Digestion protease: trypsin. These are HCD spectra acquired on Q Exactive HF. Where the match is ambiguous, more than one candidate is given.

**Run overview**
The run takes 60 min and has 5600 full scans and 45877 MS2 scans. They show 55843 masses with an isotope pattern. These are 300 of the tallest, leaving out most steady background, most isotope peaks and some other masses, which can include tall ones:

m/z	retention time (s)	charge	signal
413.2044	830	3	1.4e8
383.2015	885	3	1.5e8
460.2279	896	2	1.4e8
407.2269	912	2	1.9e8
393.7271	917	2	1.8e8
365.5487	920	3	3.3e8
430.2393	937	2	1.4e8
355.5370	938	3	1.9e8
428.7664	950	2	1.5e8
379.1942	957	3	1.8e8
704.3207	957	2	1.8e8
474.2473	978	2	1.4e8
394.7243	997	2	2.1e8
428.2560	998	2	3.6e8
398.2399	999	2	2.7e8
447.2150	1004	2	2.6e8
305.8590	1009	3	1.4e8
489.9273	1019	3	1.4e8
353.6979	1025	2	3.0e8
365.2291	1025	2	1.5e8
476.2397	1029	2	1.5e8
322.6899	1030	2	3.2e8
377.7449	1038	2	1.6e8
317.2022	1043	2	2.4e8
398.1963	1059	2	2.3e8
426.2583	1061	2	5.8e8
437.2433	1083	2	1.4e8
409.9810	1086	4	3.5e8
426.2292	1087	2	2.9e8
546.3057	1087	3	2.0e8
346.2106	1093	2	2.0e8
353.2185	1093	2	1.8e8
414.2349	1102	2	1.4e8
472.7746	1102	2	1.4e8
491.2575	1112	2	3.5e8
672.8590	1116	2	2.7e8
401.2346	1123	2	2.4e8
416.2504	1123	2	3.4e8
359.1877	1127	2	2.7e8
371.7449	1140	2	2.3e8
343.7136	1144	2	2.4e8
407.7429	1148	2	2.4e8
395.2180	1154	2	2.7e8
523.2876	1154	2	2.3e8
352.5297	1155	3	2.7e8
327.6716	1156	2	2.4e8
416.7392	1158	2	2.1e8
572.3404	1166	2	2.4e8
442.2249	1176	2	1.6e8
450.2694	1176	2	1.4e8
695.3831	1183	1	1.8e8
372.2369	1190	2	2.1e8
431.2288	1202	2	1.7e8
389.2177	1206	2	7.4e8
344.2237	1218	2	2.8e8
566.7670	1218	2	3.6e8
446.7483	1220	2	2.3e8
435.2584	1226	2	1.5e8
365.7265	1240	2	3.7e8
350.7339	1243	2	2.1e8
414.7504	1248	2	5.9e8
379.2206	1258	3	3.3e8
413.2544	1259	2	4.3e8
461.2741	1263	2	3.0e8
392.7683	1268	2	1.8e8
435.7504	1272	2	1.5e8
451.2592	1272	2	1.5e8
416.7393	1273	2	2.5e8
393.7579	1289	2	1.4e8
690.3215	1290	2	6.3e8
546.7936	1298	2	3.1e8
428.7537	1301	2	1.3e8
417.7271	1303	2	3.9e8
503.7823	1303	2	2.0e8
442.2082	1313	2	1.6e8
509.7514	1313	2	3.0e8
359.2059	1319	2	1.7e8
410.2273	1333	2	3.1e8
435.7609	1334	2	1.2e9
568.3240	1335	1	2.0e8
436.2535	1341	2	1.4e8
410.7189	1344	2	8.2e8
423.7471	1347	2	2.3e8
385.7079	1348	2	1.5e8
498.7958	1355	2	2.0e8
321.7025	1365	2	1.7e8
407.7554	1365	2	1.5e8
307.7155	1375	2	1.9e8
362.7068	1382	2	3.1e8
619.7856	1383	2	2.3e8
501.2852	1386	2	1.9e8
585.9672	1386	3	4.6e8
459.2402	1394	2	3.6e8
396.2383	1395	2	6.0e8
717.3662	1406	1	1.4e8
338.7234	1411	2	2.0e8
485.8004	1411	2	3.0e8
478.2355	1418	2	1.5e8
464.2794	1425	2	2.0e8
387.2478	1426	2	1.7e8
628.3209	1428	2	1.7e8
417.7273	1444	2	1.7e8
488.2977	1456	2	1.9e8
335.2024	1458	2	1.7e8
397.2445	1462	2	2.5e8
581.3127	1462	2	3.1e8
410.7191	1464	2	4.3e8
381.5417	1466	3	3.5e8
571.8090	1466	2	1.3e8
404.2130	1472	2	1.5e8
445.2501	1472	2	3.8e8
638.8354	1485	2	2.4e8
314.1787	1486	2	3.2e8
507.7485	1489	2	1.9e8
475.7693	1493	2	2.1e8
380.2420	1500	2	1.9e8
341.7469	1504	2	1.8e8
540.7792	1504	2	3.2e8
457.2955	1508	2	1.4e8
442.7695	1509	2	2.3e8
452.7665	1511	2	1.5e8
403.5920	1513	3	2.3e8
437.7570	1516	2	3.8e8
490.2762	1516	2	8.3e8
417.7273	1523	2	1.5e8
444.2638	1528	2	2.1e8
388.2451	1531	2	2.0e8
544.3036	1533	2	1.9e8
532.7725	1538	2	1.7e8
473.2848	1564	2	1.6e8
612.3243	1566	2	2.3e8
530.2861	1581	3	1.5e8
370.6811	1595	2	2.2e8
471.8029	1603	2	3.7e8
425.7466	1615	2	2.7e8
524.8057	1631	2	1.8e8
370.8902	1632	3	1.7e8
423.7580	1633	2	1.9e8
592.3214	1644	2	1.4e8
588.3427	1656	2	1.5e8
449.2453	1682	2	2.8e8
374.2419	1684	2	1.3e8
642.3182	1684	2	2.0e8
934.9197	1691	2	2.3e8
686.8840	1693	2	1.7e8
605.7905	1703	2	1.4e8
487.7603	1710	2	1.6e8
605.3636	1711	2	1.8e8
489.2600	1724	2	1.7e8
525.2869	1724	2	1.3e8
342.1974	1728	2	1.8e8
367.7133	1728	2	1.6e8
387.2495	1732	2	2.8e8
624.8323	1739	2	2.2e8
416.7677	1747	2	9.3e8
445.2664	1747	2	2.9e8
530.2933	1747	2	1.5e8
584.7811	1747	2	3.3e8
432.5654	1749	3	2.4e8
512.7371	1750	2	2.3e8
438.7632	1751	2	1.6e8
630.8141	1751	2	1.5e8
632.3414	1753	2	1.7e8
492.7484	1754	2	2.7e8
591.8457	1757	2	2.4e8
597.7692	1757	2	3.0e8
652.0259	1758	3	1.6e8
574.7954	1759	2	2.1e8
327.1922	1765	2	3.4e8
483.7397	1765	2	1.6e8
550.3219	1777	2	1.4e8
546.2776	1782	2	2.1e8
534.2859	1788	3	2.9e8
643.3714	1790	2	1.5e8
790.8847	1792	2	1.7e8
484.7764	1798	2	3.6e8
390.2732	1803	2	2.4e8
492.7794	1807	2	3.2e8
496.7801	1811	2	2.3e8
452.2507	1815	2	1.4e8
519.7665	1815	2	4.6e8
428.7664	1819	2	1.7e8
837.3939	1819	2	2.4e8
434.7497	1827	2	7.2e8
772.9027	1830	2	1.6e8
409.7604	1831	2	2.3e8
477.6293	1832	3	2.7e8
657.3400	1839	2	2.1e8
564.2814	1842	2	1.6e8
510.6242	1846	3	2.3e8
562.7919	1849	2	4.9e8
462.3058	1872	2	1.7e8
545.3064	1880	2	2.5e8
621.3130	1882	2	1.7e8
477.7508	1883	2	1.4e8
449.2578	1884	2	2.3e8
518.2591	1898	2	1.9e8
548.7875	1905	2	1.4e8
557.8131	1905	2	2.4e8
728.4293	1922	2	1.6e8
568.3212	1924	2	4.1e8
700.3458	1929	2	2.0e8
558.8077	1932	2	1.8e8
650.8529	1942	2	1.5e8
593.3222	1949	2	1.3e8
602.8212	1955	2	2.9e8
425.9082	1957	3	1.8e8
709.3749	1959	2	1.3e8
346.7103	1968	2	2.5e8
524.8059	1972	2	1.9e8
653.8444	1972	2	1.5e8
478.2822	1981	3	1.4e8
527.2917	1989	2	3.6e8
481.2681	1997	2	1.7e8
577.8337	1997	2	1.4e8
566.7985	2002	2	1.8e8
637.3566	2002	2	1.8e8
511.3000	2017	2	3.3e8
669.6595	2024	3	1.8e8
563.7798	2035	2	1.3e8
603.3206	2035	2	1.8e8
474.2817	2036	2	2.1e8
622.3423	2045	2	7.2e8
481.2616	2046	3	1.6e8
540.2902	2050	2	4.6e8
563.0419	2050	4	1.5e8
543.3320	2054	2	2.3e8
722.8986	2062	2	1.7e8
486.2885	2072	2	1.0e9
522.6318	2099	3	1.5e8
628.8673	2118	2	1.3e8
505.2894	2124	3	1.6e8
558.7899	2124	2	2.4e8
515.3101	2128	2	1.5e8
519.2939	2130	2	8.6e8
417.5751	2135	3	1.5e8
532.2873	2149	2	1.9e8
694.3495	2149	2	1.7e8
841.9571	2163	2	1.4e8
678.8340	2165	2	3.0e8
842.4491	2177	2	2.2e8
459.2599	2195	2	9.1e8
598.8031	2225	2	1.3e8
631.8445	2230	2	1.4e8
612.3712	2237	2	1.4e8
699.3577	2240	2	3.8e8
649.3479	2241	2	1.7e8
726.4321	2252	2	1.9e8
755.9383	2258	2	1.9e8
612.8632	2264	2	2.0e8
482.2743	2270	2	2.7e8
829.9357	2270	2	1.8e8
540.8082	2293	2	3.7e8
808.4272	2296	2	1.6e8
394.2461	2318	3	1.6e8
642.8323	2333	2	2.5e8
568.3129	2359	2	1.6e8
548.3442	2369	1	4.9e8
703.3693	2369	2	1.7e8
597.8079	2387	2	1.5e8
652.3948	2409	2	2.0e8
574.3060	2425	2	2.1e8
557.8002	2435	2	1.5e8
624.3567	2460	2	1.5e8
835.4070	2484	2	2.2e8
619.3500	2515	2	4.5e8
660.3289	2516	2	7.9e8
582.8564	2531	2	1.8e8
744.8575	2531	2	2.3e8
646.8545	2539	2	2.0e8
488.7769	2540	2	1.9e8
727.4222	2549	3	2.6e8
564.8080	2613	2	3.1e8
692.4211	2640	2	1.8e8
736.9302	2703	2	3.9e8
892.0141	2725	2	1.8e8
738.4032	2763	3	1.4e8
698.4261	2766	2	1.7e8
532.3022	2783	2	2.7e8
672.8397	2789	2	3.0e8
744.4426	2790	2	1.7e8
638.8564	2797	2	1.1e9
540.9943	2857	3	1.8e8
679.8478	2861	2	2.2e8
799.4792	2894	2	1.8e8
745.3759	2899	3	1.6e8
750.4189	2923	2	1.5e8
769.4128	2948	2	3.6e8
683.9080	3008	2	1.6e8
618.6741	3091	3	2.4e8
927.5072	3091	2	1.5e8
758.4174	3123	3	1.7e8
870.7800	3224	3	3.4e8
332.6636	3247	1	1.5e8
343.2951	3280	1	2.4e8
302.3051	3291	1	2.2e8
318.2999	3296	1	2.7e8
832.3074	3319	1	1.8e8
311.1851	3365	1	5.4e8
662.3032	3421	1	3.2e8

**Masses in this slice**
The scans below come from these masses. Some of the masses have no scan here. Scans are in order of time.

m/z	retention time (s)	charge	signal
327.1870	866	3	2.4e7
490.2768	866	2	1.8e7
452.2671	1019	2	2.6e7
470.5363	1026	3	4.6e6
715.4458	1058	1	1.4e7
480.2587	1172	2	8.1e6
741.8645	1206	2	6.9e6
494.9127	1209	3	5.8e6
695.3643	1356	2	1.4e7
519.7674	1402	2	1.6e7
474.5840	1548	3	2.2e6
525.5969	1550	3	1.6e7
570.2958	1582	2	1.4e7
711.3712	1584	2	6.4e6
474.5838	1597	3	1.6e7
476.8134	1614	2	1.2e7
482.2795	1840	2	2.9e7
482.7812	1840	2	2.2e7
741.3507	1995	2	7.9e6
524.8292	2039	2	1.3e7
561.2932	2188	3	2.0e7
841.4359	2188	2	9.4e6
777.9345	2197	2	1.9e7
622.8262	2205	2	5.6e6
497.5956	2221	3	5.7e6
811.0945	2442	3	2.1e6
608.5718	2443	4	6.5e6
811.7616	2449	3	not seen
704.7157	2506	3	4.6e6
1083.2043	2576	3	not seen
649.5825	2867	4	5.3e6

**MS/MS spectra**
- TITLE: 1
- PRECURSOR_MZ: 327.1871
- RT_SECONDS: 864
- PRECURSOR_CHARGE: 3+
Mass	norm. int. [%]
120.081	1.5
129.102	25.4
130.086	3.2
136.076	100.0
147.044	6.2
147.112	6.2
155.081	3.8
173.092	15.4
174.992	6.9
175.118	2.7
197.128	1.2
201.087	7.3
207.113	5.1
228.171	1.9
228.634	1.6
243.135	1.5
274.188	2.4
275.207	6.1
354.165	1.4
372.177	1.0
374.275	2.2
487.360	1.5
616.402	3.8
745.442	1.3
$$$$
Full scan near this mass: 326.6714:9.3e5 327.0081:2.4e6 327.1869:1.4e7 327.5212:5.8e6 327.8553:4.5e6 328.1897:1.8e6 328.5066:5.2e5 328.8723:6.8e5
Peptide call: YAEELVKK 99%
Ions assigned:
mz,ion
136.076,immonium Y
129.102,y1-H2O
173.092,internal AE-CO
201.087,internal AE
147.112,y1
275.207,y2
207.113,a2
616.402,y5
130.086,y1-NH3
374.275,y3
228.171,internal VK
243.135,internal EL
487.360,y4
354.165,internal EEL-H2O
745.442,y6
372.177,internal EEL

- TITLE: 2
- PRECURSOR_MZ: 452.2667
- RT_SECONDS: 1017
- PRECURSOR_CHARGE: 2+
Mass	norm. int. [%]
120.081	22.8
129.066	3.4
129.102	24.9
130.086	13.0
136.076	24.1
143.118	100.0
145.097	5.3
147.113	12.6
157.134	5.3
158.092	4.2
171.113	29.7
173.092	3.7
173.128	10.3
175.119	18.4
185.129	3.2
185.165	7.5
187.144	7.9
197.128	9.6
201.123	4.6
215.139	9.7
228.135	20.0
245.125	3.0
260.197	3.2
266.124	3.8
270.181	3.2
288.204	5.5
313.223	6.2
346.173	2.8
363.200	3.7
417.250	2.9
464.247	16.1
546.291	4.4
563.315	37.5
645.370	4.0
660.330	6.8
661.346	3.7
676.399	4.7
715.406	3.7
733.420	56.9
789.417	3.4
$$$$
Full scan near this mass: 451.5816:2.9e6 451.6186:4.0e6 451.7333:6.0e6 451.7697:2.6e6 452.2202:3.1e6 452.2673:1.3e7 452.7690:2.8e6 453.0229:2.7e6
Peptide call: AVGIVTTSR 99%
Ions assigned:
mz,ion
143.118,a2
733.420,y7
563.315,y5
171.113,b2
228.135,b3
175.119,y1
464.247,y4
173.128,internal VT-CO
676.399,y6
201.123,internal VT
546.291,y5-NH3
158.092,y1-NH3
715.406,y7-H2O
363.200,y3
270.181,internal VGI
245.125,y2-NH3
346.173,y3-NH3

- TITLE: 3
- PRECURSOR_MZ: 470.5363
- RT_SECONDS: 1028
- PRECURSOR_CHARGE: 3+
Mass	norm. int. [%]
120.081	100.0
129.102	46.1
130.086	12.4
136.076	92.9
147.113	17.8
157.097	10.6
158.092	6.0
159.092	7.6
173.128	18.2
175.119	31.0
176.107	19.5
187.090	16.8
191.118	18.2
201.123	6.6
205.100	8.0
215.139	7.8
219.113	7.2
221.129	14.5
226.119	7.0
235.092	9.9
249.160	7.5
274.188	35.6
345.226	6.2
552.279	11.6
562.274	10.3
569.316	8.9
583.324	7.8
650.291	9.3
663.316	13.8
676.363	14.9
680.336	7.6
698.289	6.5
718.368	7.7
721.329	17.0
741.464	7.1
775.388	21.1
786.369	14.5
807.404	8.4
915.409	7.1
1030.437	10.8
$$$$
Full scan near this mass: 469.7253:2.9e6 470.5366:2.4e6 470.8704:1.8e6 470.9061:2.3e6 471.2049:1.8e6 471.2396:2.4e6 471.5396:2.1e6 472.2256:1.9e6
Peptide call: FTMDEGC(cam)SHAVR 99%
Ions assigned:
mz,ion
120.081,immonium F
274.188,y2
175.119,y1
221.129,a2
786.369,y7
1030.437,y9
569.316,y5
915.409,y8
345.226,y3
158.092,y1-NH3

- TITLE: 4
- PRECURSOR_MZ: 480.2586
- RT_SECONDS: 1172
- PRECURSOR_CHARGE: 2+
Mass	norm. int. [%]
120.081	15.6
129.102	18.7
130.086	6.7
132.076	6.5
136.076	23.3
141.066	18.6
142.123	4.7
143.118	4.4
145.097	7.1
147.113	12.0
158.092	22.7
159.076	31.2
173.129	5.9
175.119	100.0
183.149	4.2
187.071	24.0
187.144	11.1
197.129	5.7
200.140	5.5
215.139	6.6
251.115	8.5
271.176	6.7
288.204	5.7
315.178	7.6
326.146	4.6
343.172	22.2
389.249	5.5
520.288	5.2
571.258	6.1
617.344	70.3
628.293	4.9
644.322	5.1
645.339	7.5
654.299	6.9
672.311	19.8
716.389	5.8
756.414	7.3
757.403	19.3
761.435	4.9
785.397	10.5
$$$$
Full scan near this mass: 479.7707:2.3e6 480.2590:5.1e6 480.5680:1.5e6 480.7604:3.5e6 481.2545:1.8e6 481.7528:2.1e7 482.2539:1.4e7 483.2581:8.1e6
Peptide call: unknown

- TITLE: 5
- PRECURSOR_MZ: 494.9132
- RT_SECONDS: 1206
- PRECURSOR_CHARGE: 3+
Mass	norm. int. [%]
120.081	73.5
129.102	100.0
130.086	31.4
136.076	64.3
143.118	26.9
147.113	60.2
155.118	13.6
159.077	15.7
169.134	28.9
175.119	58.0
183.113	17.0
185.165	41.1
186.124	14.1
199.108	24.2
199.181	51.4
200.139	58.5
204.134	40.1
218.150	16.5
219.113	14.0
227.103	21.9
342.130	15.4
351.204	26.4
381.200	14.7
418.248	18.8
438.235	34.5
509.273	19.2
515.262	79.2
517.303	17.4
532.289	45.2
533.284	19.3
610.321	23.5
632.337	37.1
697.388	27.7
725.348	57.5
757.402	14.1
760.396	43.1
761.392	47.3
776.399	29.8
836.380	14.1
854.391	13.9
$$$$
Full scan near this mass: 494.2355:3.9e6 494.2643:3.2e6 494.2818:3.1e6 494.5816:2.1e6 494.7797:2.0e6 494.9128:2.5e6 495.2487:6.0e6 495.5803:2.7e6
Peptide call: KAFANPEDTASFGK 99%
Ions assigned:
mz,ion
129.102,y1-H2O
515.262,b5-NH3
120.081,immonium F
147.113,y1
200.139,b2
725.348,y7
532.289,b5
204.134,y2
438.235,y4
130.086,y1-NH3
351.204,y3
199.108,internal PE-CO
610.321,y6
227.103,internal PE
509.273,y5
418.248,b4
183.113,b2-NH3
159.077,internal AS
342.130,internal PED
836.380,y8-H2O
186.124,y2-H2O
219.113,internal AF
854.391,y8

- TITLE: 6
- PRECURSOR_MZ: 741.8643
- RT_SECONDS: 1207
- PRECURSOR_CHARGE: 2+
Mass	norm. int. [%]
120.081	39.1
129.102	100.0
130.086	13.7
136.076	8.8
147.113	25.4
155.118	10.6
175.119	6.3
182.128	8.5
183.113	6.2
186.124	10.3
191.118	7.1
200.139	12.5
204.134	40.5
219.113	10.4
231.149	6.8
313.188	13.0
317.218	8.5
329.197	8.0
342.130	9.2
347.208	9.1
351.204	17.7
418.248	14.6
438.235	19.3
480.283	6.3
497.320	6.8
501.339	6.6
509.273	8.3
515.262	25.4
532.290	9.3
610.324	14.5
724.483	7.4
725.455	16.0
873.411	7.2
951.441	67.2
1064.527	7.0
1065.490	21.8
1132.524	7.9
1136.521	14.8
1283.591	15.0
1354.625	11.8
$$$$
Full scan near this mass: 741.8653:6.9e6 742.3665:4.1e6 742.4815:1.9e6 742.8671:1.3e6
Same neutral mass as scan 5, at another charge and at about the same time. The peaks in common include that scan's b4, b5, y1, y2, y3, y4, y5 and y6.
Peptide call: KAFANPEDTASFGK 99%
Ions assigned:
mz,ion
129.102,y1-H2O
951.441,y9
204.134,y2
120.081,immonium F
147.113,y1
515.262,b5-NH3
1065.490,y10
438.235,y4
351.204,y3
1283.591,y12
1136.521,y11
418.248,b4
610.324,y6
130.086,y1-NH3
200.139,b2
1354.625,y13
219.113,internal AF
186.124,y2-H2O
532.290,b5
342.130,internal PED
347.208,b3
182.128,b2-H2O
509.273,y5
329.197,b3-H2O
1132.524,b11
873.411,b8
191.118,internal AF-CO
183.113,b2-NH3

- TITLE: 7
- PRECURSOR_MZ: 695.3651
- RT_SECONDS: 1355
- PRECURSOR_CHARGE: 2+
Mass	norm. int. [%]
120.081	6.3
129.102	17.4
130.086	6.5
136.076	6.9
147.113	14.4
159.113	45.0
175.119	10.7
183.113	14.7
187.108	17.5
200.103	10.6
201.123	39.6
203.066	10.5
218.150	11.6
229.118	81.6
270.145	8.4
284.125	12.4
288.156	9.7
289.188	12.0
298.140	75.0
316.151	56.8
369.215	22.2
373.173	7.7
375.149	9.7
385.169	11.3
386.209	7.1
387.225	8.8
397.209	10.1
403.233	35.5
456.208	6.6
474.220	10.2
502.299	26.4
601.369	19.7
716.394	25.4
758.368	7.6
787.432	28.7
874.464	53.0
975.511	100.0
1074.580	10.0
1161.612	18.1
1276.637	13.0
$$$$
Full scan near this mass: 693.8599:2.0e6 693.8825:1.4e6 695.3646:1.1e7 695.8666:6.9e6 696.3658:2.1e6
Peptide call: IDSVTSADVVNAAK 99%
Ions assigned:
mz,ion
975.511,y10
229.118,b2
298.140,b3-H2O
316.151,b3
874.464,y9
159.113,internal SV-CO
201.123,a2
403.233,y4
787.432,y8
502.299,y5
716.394,y7
601.369,y6
1161.612,y12
187.108,internal SV
129.102,y1-H2O
147.113,y1
1276.637,y13
289.188,y3
218.150,y2
203.066,internal DS
397.209,b4-H2O
1074.580,y11
375.149,internal TSAD
288.156,a3
373.173,internal SADV
130.086,y1-NH3

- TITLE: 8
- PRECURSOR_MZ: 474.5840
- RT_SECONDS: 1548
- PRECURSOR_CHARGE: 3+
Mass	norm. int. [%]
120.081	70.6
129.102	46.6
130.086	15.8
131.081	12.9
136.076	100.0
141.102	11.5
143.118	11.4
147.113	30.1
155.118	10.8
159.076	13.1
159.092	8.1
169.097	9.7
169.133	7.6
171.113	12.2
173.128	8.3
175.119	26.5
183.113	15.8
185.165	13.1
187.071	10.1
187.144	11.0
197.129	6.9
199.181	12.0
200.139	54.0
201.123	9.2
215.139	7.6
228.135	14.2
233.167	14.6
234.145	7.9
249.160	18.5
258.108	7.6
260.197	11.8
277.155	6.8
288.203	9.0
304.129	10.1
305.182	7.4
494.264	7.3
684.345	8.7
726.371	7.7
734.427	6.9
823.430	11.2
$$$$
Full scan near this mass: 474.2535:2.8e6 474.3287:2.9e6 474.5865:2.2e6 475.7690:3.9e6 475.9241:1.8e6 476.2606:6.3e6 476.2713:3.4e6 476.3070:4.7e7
Peptide call: GTYIFPPRPSMR 90%
Ions assigned:
mz,ion
136.076,immonium Y
120.081,immonium F
175.119,y1
159.076,b2
131.081,a2
823.430,y7-NH3
304.129,b3-H2O
726.371,y6-NH3
494.264,y8^2+

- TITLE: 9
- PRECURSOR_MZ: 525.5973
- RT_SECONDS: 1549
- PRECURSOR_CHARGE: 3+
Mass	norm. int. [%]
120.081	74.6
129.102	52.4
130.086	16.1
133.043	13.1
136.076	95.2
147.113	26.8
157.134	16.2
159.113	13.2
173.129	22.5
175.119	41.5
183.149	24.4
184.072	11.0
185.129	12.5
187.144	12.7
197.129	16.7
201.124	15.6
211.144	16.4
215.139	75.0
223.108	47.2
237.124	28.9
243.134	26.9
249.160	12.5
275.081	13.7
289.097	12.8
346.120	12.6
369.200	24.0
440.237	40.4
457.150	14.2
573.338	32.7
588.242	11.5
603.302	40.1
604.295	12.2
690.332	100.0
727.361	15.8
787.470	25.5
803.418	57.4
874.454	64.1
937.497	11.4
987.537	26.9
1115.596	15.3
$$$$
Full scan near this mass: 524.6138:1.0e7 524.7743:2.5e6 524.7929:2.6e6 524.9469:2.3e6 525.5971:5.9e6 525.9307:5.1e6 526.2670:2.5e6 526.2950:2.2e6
Peptide call: LEGC(cam)GALALSYAGHR 99%
Ions assigned:
mz,ion
690.332,y6
136.076,immonium Y
215.139,a2
874.454,y8
803.418,y7
175.119,y1
440.237,y4
603.302,y5
987.537,y9
243.134,b2
369.200,y3
173.129,internal LS-CO
157.134,internal AL-CO
201.124,internal LS
1115.596,y11
275.081,internal GC(cam)G
133.043,immonium C(cam)
289.097,internal C(cam)GA
346.120,internal GC(cam)GA
185.129,internal AL
588.242,b6

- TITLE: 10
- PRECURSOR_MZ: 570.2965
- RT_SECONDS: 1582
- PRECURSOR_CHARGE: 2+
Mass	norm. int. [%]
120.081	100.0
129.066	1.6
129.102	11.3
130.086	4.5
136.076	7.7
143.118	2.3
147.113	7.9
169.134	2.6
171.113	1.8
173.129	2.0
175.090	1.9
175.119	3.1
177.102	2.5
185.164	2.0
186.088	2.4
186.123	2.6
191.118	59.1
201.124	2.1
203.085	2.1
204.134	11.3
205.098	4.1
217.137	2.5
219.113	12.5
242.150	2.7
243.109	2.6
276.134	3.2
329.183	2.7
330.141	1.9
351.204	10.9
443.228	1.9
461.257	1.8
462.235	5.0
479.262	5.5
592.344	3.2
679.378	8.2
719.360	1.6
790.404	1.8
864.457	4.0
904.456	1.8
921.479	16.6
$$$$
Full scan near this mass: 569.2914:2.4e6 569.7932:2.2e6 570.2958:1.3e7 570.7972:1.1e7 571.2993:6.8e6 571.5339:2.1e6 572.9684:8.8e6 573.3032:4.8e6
Peptide call: AFGGQSLQFGK 99%
Ions assigned:
mz,ion
120.081,immonium F
191.118,a2
921.479,y9
219.113,b2
204.134,y2
129.102,y1-H2O
351.204,y3
679.378,y6
147.113,y1
479.262,y4
462.235,y4-NH3
130.086,y1-NH3
205.098,internal FG
864.457,y8
276.134,b3
592.344,y5
329.183,internal QSL
242.150,internal LQ
243.109,internal GGQ
186.123,y2-H2O
177.102,internal FG-CO
186.088,internal GQ
201.124,internal SL
173.129,internal SL-CO
330.141,internal GGQS
904.456,y9-NH3
790.404,y7-NH3

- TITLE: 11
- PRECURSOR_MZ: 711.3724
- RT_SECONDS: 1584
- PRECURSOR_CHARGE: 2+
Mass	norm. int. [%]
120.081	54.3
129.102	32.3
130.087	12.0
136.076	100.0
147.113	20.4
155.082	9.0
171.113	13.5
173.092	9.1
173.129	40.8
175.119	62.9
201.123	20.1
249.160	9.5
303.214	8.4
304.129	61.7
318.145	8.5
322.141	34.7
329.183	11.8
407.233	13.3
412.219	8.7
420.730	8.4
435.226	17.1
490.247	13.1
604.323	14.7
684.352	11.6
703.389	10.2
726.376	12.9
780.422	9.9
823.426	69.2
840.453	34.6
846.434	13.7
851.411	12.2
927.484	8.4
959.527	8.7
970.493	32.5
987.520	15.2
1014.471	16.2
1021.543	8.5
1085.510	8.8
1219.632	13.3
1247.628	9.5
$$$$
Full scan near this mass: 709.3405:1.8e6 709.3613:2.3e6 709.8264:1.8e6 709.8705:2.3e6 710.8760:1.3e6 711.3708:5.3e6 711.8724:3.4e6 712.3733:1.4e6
Peptide call: GTYIFPPRPSMR 90%
Ions assigned:
mz,ion
136.076,immonium Y
823.426,y7-NH3
175.119,y1
304.129,b3-H2O
120.081,immonium F
322.141,b3
840.453,y7
970.493,y8-NH3
435.226,b4
987.520,y8
407.233,a4
1219.632,a11
490.247,y4
726.376,y6-NH3
1247.628,b11
412.219,y7-NH3^2+
420.730,y7^2+

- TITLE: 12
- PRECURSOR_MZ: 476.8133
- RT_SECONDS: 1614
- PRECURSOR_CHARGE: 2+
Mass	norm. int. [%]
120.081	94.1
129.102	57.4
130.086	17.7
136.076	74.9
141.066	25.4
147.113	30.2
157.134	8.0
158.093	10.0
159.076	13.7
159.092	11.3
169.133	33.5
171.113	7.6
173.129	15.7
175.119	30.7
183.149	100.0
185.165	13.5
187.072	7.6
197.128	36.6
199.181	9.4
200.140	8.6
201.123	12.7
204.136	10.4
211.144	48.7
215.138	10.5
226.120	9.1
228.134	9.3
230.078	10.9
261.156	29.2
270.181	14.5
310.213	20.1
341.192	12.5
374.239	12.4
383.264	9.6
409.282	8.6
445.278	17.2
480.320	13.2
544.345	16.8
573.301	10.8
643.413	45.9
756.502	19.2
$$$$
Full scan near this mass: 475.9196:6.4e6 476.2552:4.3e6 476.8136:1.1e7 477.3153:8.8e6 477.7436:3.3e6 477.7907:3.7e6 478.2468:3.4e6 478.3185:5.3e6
Peptide call: VPIVVAINK 99%
Ions assigned:
mz,ion
129.102,y1-H2O
643.413,y6
197.128,b2
169.133,a2
147.113,y1
261.156,y2
310.213,b3
756.502,y7
130.086,y1-NH3
445.278,y4
544.345,y5
270.181,internal VVA
480.320,internal PIVVA
374.239,y3
383.264,internal IVVA
409.282,b4

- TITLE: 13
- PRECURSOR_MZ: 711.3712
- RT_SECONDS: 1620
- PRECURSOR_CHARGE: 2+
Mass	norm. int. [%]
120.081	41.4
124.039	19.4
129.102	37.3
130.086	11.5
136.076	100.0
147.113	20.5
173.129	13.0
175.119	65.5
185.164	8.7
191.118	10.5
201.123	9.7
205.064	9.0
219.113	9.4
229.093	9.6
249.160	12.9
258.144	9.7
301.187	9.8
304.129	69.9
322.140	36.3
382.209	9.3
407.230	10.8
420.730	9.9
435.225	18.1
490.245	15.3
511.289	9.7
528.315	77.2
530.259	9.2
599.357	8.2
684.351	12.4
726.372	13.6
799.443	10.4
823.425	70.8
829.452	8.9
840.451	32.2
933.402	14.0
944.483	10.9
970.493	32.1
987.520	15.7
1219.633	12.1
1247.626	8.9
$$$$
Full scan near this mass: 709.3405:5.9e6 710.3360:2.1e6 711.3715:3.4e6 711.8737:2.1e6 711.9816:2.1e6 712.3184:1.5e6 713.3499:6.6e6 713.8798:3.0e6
Same precursor as scan 11. Recurring here: that scan's b3, b4, b11, y1, y4, y7, y7^2+ and y8.
Peptide call: GTYIFPPRPSMR 90%
Ions assigned:
mz,ion
136.076,immonium Y
823.425,y7-NH3
304.129,b3-H2O
175.119,y1
120.081,immonium F
322.140,b3
840.451,y7
970.493,y8-NH3
435.225,b4
987.520,y8
490.245,y4
726.372,y6-NH3
1219.633,a11
407.230,a4
420.730,y7^2+
1247.626,b11

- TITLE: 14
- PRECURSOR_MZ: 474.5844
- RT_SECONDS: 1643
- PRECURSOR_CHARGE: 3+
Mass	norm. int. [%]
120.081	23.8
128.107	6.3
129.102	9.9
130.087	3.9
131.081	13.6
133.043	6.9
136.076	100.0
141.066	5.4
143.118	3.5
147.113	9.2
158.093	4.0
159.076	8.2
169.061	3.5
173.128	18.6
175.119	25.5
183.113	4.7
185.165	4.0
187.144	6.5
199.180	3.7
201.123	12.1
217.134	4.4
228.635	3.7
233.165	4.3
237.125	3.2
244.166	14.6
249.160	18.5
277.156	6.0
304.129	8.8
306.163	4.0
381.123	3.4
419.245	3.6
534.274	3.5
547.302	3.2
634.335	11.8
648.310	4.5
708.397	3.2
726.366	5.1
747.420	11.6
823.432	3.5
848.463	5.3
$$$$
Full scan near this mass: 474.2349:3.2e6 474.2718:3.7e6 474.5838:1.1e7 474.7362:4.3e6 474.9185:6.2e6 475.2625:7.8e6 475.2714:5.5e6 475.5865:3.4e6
Peptide call: GTYIFPPRPSMR 90%
Ions assigned:
mz,ion
136.076,immonium Y
175.119,y1
120.081,immonium F
249.160,internal YI-CO
131.081,a2
304.129,b3-H2O
159.076,b2
277.156,internal YI
141.066,b2-H2O
726.366,y6-NH3
158.093,y1-NH3
306.163,y2
823.432,y7-NH3

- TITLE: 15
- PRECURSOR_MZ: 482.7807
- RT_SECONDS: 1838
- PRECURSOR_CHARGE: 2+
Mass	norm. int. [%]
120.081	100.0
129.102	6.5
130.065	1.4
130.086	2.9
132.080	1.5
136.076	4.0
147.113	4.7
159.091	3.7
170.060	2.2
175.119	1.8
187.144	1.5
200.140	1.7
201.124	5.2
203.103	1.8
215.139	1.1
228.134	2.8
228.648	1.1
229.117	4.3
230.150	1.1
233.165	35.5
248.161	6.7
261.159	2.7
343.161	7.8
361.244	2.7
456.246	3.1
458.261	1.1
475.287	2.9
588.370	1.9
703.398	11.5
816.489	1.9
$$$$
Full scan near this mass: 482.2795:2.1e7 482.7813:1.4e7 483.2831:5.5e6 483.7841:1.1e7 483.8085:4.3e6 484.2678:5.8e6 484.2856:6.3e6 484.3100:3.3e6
Peptide call: FIDINLTK selected as M+1 99%
Ions assigned:
mz,ion
120.081,immonium F
233.165,a2
703.398,y6
343.161,internal DIN
248.161,y2
129.102,y1-H2O
201.124,internal ID-CO
147.113,y1
229.117,internal ID
456.246,internal IDIN
130.086,y1-NH3
475.287,y4
228.134,internal IN
361.244,y3
261.159,b2
816.489,y7
588.370,y5
200.140,internal IN-CO
187.144,internal LT-CO
458.261,y4-NH3
215.139,internal LT
230.150,y2-H2O

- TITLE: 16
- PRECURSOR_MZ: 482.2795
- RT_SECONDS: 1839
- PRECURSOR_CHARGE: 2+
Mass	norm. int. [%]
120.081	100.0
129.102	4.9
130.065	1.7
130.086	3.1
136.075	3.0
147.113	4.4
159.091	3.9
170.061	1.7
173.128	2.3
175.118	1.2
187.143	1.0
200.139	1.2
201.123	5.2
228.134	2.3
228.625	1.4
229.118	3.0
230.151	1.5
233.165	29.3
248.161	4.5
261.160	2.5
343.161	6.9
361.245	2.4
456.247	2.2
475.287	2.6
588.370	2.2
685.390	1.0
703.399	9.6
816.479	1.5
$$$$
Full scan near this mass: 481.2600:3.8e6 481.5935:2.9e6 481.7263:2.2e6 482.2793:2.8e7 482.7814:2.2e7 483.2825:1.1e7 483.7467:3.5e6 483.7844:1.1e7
Peptide call: FIDINLTK 99%
Ions assigned:
mz,ion
120.081,immonium F
233.165,a2
703.399,y6
343.161,internal DIN
201.123,internal ID-CO
129.102,y1-H2O
248.161,y2
147.113,y1
130.086,y1-NH3
229.118,internal ID
475.287,y4
261.160,b2
361.245,y3
228.134,internal IN
588.370,y5
456.247,internal IDIN
816.479,y7
230.151,y2-H2O
200.139,internal IN-CO
685.390,y6-H2O

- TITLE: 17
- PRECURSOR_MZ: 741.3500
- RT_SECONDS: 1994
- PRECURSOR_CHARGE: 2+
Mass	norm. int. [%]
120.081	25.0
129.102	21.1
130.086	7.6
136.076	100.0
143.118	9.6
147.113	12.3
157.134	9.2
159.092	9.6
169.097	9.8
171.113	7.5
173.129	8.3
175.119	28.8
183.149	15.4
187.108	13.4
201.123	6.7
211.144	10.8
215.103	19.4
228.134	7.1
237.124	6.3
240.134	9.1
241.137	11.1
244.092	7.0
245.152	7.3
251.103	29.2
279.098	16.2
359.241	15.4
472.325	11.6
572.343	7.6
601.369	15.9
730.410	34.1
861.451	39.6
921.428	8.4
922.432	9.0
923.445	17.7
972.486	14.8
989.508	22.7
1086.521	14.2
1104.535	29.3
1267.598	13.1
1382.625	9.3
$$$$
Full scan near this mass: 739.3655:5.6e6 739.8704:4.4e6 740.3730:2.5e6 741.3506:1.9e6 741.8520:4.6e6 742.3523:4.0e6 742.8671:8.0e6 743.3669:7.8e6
Peptide call: VDYDQMEEIALR 99%
Ions assigned:
mz,ion
136.076,immonium Y
861.451,y7
730.410,y6
1104.535,y9
251.103,internal DY-CO
175.119,y1
989.508,y8
215.103,b2
279.098,internal DY
601.369,y5
359.241,y3
972.486,y8-NH3
1086.521,y9-H2O
187.108,a2
1267.598,y10
472.325,y4
1382.625,y11
244.092,internal DQ

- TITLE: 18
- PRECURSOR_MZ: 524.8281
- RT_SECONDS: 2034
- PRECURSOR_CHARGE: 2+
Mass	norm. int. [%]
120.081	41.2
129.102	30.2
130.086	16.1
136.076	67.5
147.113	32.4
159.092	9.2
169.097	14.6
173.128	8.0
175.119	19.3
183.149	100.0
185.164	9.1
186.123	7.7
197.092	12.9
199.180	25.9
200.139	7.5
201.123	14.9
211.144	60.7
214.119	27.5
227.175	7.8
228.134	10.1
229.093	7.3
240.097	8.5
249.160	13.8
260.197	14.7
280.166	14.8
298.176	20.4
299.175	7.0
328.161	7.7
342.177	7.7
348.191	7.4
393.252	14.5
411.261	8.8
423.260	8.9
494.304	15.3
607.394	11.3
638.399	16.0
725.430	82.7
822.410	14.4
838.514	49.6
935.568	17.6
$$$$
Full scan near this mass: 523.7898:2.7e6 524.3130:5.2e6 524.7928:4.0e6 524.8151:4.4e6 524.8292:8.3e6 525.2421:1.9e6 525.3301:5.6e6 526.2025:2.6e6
Peptide call: LPLSLPVGPR 99%
Ions assigned:
mz,ion
183.149,a2
725.430,y7
211.144,b2
838.514,y8
298.176,internal PLS
175.119,y1
935.568,y9
638.399,y6
201.123,internal LS
280.166,internal PLS-H2O
393.252,b4-H2O
411.261,b4
173.128,internal LS-CO

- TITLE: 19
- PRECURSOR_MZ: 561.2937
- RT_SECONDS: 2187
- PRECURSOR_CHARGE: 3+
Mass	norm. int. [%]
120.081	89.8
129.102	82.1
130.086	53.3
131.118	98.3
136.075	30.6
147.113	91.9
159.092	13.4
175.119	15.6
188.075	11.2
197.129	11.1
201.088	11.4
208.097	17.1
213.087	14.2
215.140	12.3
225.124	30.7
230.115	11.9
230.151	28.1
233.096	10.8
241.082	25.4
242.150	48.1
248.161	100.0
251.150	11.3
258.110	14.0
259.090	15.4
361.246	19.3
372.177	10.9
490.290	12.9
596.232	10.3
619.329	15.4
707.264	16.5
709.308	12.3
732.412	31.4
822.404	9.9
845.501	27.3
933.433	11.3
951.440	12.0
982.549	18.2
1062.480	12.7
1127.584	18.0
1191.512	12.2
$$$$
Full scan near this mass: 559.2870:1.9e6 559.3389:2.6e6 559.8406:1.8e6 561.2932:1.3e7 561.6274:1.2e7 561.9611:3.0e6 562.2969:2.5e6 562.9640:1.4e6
Peptide call: IQEEAEHLLEEITK 99%
Ions assigned:
mz,ion
248.161,y2
147.113,y1
129.102,y1-H2O
130.086,y1-NH3
242.150,b2
732.412,y6
225.124,b2-NH3
230.151,y2-H2O
845.501,y7
241.082,internal EE-H2O
361.246,y3
982.549,y8
619.329,y5
259.090,internal EE
258.110,internal QE
490.290,y4
215.140,internal IT
230.115,internal QE-CO
201.088,internal EA
933.433,b8-NH3
251.150,internal HL
197.129,internal IT-H2O
372.177,internal LEE

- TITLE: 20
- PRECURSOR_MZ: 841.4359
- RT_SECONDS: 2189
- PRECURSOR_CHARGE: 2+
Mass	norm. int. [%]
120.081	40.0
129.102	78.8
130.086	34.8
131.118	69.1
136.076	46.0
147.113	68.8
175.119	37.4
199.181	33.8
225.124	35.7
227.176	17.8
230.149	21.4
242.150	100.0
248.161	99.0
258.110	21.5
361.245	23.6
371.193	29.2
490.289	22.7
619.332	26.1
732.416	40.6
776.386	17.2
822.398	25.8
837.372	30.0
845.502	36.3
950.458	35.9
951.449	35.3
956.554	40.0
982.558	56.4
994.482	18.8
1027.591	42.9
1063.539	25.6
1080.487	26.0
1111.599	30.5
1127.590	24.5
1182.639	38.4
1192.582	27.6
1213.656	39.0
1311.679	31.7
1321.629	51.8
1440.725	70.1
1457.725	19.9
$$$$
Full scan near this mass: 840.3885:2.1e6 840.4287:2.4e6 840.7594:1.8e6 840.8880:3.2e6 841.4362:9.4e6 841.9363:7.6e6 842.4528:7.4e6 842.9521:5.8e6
Same neutral mass as scan 19, in a different charge state and at about the same time. Recurring here: that scan's y1, y2, y3, y4, y5, y6, y7 and y8.
Peptide call: IQEEAEHLLEEITK 99%
Ions assigned:
mz,ion
242.150,b2
248.161,y2
129.102,y1-H2O
1440.725,y12
147.113,y1
982.558,y8
1321.629,b11
732.416,y6
1182.639,y10
845.502,y7
950.458,b8
225.124,b2-NH3
130.086,y1-NH3
199.181,internal LL-CO
1311.679,y11
1111.599,y9
837.372,b7
371.193,b3
1192.582,b10
619.332,y5
1063.539,b9
361.245,y3
490.289,y4
258.110,internal QE
230.149,y2-H2O
227.176,internal LL
776.386,y13-NH3^2+

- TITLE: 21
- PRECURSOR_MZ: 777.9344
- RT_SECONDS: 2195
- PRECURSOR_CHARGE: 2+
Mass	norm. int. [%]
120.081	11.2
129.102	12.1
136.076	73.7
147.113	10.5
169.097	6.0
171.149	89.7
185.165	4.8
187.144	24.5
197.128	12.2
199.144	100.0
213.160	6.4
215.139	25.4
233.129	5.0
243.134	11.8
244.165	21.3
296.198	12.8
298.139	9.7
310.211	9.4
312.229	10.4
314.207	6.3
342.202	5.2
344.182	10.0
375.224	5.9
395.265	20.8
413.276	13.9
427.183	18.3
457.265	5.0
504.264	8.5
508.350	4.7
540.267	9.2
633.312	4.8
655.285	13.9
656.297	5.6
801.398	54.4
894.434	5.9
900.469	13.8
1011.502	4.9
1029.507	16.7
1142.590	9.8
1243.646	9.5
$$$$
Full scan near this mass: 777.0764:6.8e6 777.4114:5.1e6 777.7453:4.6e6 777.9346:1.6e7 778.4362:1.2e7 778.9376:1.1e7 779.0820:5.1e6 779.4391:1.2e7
Peptide call: VVLTIEVPAEELDK 99%
Ions assigned:
mz,ion
199.144,b2
171.149,a2
801.398,y7
215.139,internal LT
187.144,internal LT-CO
395.265,b4-H2O
427.183,internal PAEE
1029.507,y9
413.276,b4
900.469,y8
296.198,internal VLT-H2O
197.128,internal VP
129.102,y1-H2O
243.134,internal IE
147.113,y1
312.229,b3
344.182,internal TIE
1142.590,y10
298.139,internal PAE
1243.646,y11
540.267,internal PAEEL
504.264,y4
213.160,internal VL
314.207,internal VLT
169.097,internal PA
375.224,y3
342.202,internal IEV
457.265,internal LTIE
1011.502,y9-H2O
633.312,y5
185.165,internal VL-CO
508.350,b5-H2O

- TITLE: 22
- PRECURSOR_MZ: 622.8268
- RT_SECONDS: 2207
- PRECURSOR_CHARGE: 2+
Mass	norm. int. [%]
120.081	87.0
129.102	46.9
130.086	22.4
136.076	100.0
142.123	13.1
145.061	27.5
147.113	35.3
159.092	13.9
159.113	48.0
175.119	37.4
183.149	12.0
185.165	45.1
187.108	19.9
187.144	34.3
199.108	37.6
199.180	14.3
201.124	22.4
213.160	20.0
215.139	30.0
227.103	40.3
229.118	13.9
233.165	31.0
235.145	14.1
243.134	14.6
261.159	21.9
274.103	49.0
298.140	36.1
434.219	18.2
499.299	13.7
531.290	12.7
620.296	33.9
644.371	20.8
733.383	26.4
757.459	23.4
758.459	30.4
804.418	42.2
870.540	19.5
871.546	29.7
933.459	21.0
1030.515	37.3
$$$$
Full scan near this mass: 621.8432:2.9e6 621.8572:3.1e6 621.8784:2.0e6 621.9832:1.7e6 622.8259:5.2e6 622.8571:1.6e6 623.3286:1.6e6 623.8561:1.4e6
Peptide call: LTPEALWAMGR 99%
Ions assigned:
mz,ion
804.418,y7
175.119,y1
1030.515,y9
298.140,internal PEA
187.144,a2
620.296,y5
215.139,b2
733.383,y6
933.459,y8
434.219,y4
159.092,immonium W

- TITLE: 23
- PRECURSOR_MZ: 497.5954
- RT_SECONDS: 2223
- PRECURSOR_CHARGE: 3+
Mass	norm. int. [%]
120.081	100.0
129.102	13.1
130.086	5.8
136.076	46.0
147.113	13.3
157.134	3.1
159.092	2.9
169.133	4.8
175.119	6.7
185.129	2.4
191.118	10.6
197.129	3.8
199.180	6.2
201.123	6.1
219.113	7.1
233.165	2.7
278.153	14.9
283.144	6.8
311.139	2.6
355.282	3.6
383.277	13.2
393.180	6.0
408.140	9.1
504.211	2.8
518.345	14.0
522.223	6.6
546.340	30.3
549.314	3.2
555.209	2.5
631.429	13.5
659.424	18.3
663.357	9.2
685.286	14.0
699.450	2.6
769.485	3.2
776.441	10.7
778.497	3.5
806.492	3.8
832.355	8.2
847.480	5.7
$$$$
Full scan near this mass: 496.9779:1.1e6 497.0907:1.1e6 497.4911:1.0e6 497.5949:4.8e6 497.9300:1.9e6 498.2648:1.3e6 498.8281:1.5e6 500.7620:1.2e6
Peptide call: RLLYLFYEDMK 50%; RILYLFYEDMK 50%
Ions assigned for the first candidate:
mz,ion
120.081,immonium F
136.076,immonium Y
546.340,b4
659.424,b5
278.153,y2
518.345,a4
685.286,y5
631.429,a5
147.113,y1
383.277,b3
129.102,y1-H2O
408.140,internal YED
832.355,y6
283.144,internal FY-CO
522.223,y4
393.180,y3
130.086,y1-NH3
806.492,b6
355.282,a3
778.497,a6
504.211,y4-H2O
311.139,internal FY
555.209,internal FYED

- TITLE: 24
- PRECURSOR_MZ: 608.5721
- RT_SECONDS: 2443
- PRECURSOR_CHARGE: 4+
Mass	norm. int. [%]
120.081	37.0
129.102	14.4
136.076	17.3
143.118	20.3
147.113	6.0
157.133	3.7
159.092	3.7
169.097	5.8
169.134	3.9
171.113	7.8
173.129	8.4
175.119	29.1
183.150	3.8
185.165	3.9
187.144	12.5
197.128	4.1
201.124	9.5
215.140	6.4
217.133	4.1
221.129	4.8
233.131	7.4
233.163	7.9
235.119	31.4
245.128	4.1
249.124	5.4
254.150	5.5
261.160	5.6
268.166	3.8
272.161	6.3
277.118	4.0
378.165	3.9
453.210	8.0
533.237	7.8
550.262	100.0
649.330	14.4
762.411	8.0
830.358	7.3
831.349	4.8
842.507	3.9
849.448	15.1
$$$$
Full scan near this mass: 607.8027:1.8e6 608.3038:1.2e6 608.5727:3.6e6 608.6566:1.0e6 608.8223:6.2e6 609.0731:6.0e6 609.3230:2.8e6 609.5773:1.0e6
Peptide call: HPTGEKPFLTFEVVSLVPYDR 90%
Ions assigned:
mz,ion
550.262,y4
120.081,immonium F
235.119,b2
175.119,y1
136.076,immonium Y
849.448,y7
649.330,y5
187.144,internal LT-CO
201.124,internal SL
173.129,internal SL-CO
762.411,y6
453.210,y3
233.163,internal FL-CO
533.237,y4-NH3
215.140,internal LT
261.160,internal FL
249.124,internal TF
221.129,internal TF-CO
245.128,internal PF
197.128,internal VP
217.133,internal PF-CO
277.118,internal FE
169.134,internal VP-CO
378.165,internal TFE

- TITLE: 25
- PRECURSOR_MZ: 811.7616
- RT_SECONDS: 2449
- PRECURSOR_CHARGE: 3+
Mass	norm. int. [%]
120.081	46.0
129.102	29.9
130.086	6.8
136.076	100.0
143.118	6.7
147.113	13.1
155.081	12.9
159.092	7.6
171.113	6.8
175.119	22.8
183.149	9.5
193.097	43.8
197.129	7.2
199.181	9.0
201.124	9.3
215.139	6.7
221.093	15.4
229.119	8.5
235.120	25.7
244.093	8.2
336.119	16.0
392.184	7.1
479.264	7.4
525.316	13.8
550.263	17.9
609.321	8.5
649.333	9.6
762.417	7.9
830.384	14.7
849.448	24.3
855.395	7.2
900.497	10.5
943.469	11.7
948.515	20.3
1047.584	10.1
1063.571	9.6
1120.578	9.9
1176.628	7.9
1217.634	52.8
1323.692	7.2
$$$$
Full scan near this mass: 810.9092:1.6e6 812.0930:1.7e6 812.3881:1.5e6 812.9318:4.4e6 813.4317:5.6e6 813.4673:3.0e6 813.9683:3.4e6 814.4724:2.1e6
Peptide call: HPTGEKPFLTFEVVSLVPYDR selected as M+2 99%
Ions assigned:
mz,ion
136.076,immonium Y
120.081,immonium F
235.120,b2
849.448,y7
175.119,y1
948.515,y8
550.263,y4
1047.584,y9
1120.578,b20-NH3^2+
649.333,y5
201.124,internal SL
229.119,internal EV
1176.628,y10
762.417,y6
197.129,internal VP
1323.692,y11
215.139,internal LT

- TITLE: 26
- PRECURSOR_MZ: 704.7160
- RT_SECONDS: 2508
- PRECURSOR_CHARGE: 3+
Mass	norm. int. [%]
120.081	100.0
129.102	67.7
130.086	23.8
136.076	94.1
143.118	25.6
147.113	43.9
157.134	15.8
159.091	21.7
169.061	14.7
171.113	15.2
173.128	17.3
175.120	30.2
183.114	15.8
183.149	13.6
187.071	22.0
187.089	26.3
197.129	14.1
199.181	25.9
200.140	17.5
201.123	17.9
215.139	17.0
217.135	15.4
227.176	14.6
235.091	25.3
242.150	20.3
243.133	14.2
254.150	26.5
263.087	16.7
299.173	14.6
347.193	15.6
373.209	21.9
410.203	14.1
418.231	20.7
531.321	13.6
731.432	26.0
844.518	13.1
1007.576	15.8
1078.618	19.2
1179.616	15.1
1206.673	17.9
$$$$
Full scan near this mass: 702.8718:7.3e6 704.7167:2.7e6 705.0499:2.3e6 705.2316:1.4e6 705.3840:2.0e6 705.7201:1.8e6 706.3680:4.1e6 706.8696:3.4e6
Peptide call: EGIQLEVHQAYLSLLAAEK 99%
Ions assigned:
mz,ion
136.076,immonium Y
129.102,y1-H2O
147.113,y1
731.432,y7
130.086,y1-NH3
187.071,b2
418.231,y4
1078.618,y10
1206.673,y11
1007.576,y9
347.193,y3
169.061,b2-H2O
299.173,internal GIQ
410.203,b4-H2O
531.321,y5
844.518,y8

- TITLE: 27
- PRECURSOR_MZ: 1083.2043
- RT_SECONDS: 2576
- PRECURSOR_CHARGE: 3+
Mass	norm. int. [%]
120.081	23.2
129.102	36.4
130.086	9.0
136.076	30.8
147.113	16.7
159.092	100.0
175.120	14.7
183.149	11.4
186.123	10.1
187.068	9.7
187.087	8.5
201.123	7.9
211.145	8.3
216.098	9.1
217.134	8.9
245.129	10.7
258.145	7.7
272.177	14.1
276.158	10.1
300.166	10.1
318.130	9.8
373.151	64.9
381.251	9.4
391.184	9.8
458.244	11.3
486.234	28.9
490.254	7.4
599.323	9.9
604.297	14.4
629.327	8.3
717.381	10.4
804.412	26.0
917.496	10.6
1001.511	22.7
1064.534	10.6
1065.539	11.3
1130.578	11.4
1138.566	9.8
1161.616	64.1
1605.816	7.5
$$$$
Peptide call: GEWIISQVEGEEVGKTEN(deam)VPFISLNVDEK selected as M+1 85%
Ions assigned:
mz,ion
159.092,immonium W
373.151,b3
1161.616,y10
129.102,y1-H2O
486.234,b4
804.412,y7
120.081,immonium F
1001.511,y18-NH3^2+
147.113,y1
604.297,y5
458.244,a4
1065.539,y19-H2O^2+
245.129,internal PF
917.496,y8
717.381,y6
186.123,internal GK
276.158,y2
599.323,b5
391.184,y3
187.068,b2
216.098,internal SQ
130.086,y1-NH3
217.134,internal PF-CO
187.087,y3-H2O^2+
201.123,internal IS
258.145,y2-H2O
1605.816,y14
490.254,y4

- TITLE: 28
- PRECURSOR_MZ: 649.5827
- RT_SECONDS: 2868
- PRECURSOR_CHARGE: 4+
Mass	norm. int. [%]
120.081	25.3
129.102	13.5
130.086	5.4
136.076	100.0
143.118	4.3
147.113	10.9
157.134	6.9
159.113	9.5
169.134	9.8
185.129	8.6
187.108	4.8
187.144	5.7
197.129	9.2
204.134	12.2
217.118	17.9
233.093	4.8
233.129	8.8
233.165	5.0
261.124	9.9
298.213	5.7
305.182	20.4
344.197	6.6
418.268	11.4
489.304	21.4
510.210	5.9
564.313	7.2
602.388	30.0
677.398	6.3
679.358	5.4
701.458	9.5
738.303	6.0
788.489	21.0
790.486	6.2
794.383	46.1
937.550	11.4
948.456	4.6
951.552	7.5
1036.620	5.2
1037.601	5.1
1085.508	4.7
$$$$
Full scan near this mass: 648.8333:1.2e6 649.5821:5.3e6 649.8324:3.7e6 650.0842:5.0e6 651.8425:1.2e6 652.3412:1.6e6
Peptide call: no peptide assigned

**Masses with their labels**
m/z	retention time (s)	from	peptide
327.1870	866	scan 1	YAEELVKK
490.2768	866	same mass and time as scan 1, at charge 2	YAEELVKK
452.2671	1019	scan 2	AVGIVTTSR
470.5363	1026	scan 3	FTMDEGC(cam)SHAVR
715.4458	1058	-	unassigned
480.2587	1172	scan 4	unassigned
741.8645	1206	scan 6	KAFANPEDTASFGK
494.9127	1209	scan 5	KAFANPEDTASFGK
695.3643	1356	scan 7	IDSVTSADVVNAAK
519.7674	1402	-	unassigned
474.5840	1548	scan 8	GTYIFPPRPSMR
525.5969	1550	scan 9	LEGC(cam)GALALSYAGHR
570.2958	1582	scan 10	AFGGQSLQFGK
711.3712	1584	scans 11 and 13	GTYIFPPRPSMR
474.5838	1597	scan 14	GTYIFPPRPSMR
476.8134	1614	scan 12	VPIVVAINK
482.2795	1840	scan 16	FIDINLTK
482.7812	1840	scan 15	FIDINLTK selected as M+1
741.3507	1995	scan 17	VDYDQMEEIALR
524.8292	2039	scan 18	LPLSLPVGPR
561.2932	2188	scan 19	IQEEAEHLLEEITK
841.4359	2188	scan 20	IQEEAEHLLEEITK
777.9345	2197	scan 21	VVLTIEVPAEELDK
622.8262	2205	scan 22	LTPEALWAMGR
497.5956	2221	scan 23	RLLYLFYEDMK (I or L uncertain)
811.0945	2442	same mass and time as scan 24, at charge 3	HPTGEKPFLTFEVVSLVPYDR
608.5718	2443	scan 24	HPTGEKPFLTFEVVSLVPYDR
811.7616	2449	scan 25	HPTGEKPFLTFEVVSLVPYDR selected as M+2
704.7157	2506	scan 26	EGIQLEVHQAYLSLLAAEK
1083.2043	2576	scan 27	GEWIISQVEGEEVGKTEN(deam)VPFISLNVDEK selected as M+1
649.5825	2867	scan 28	unassigned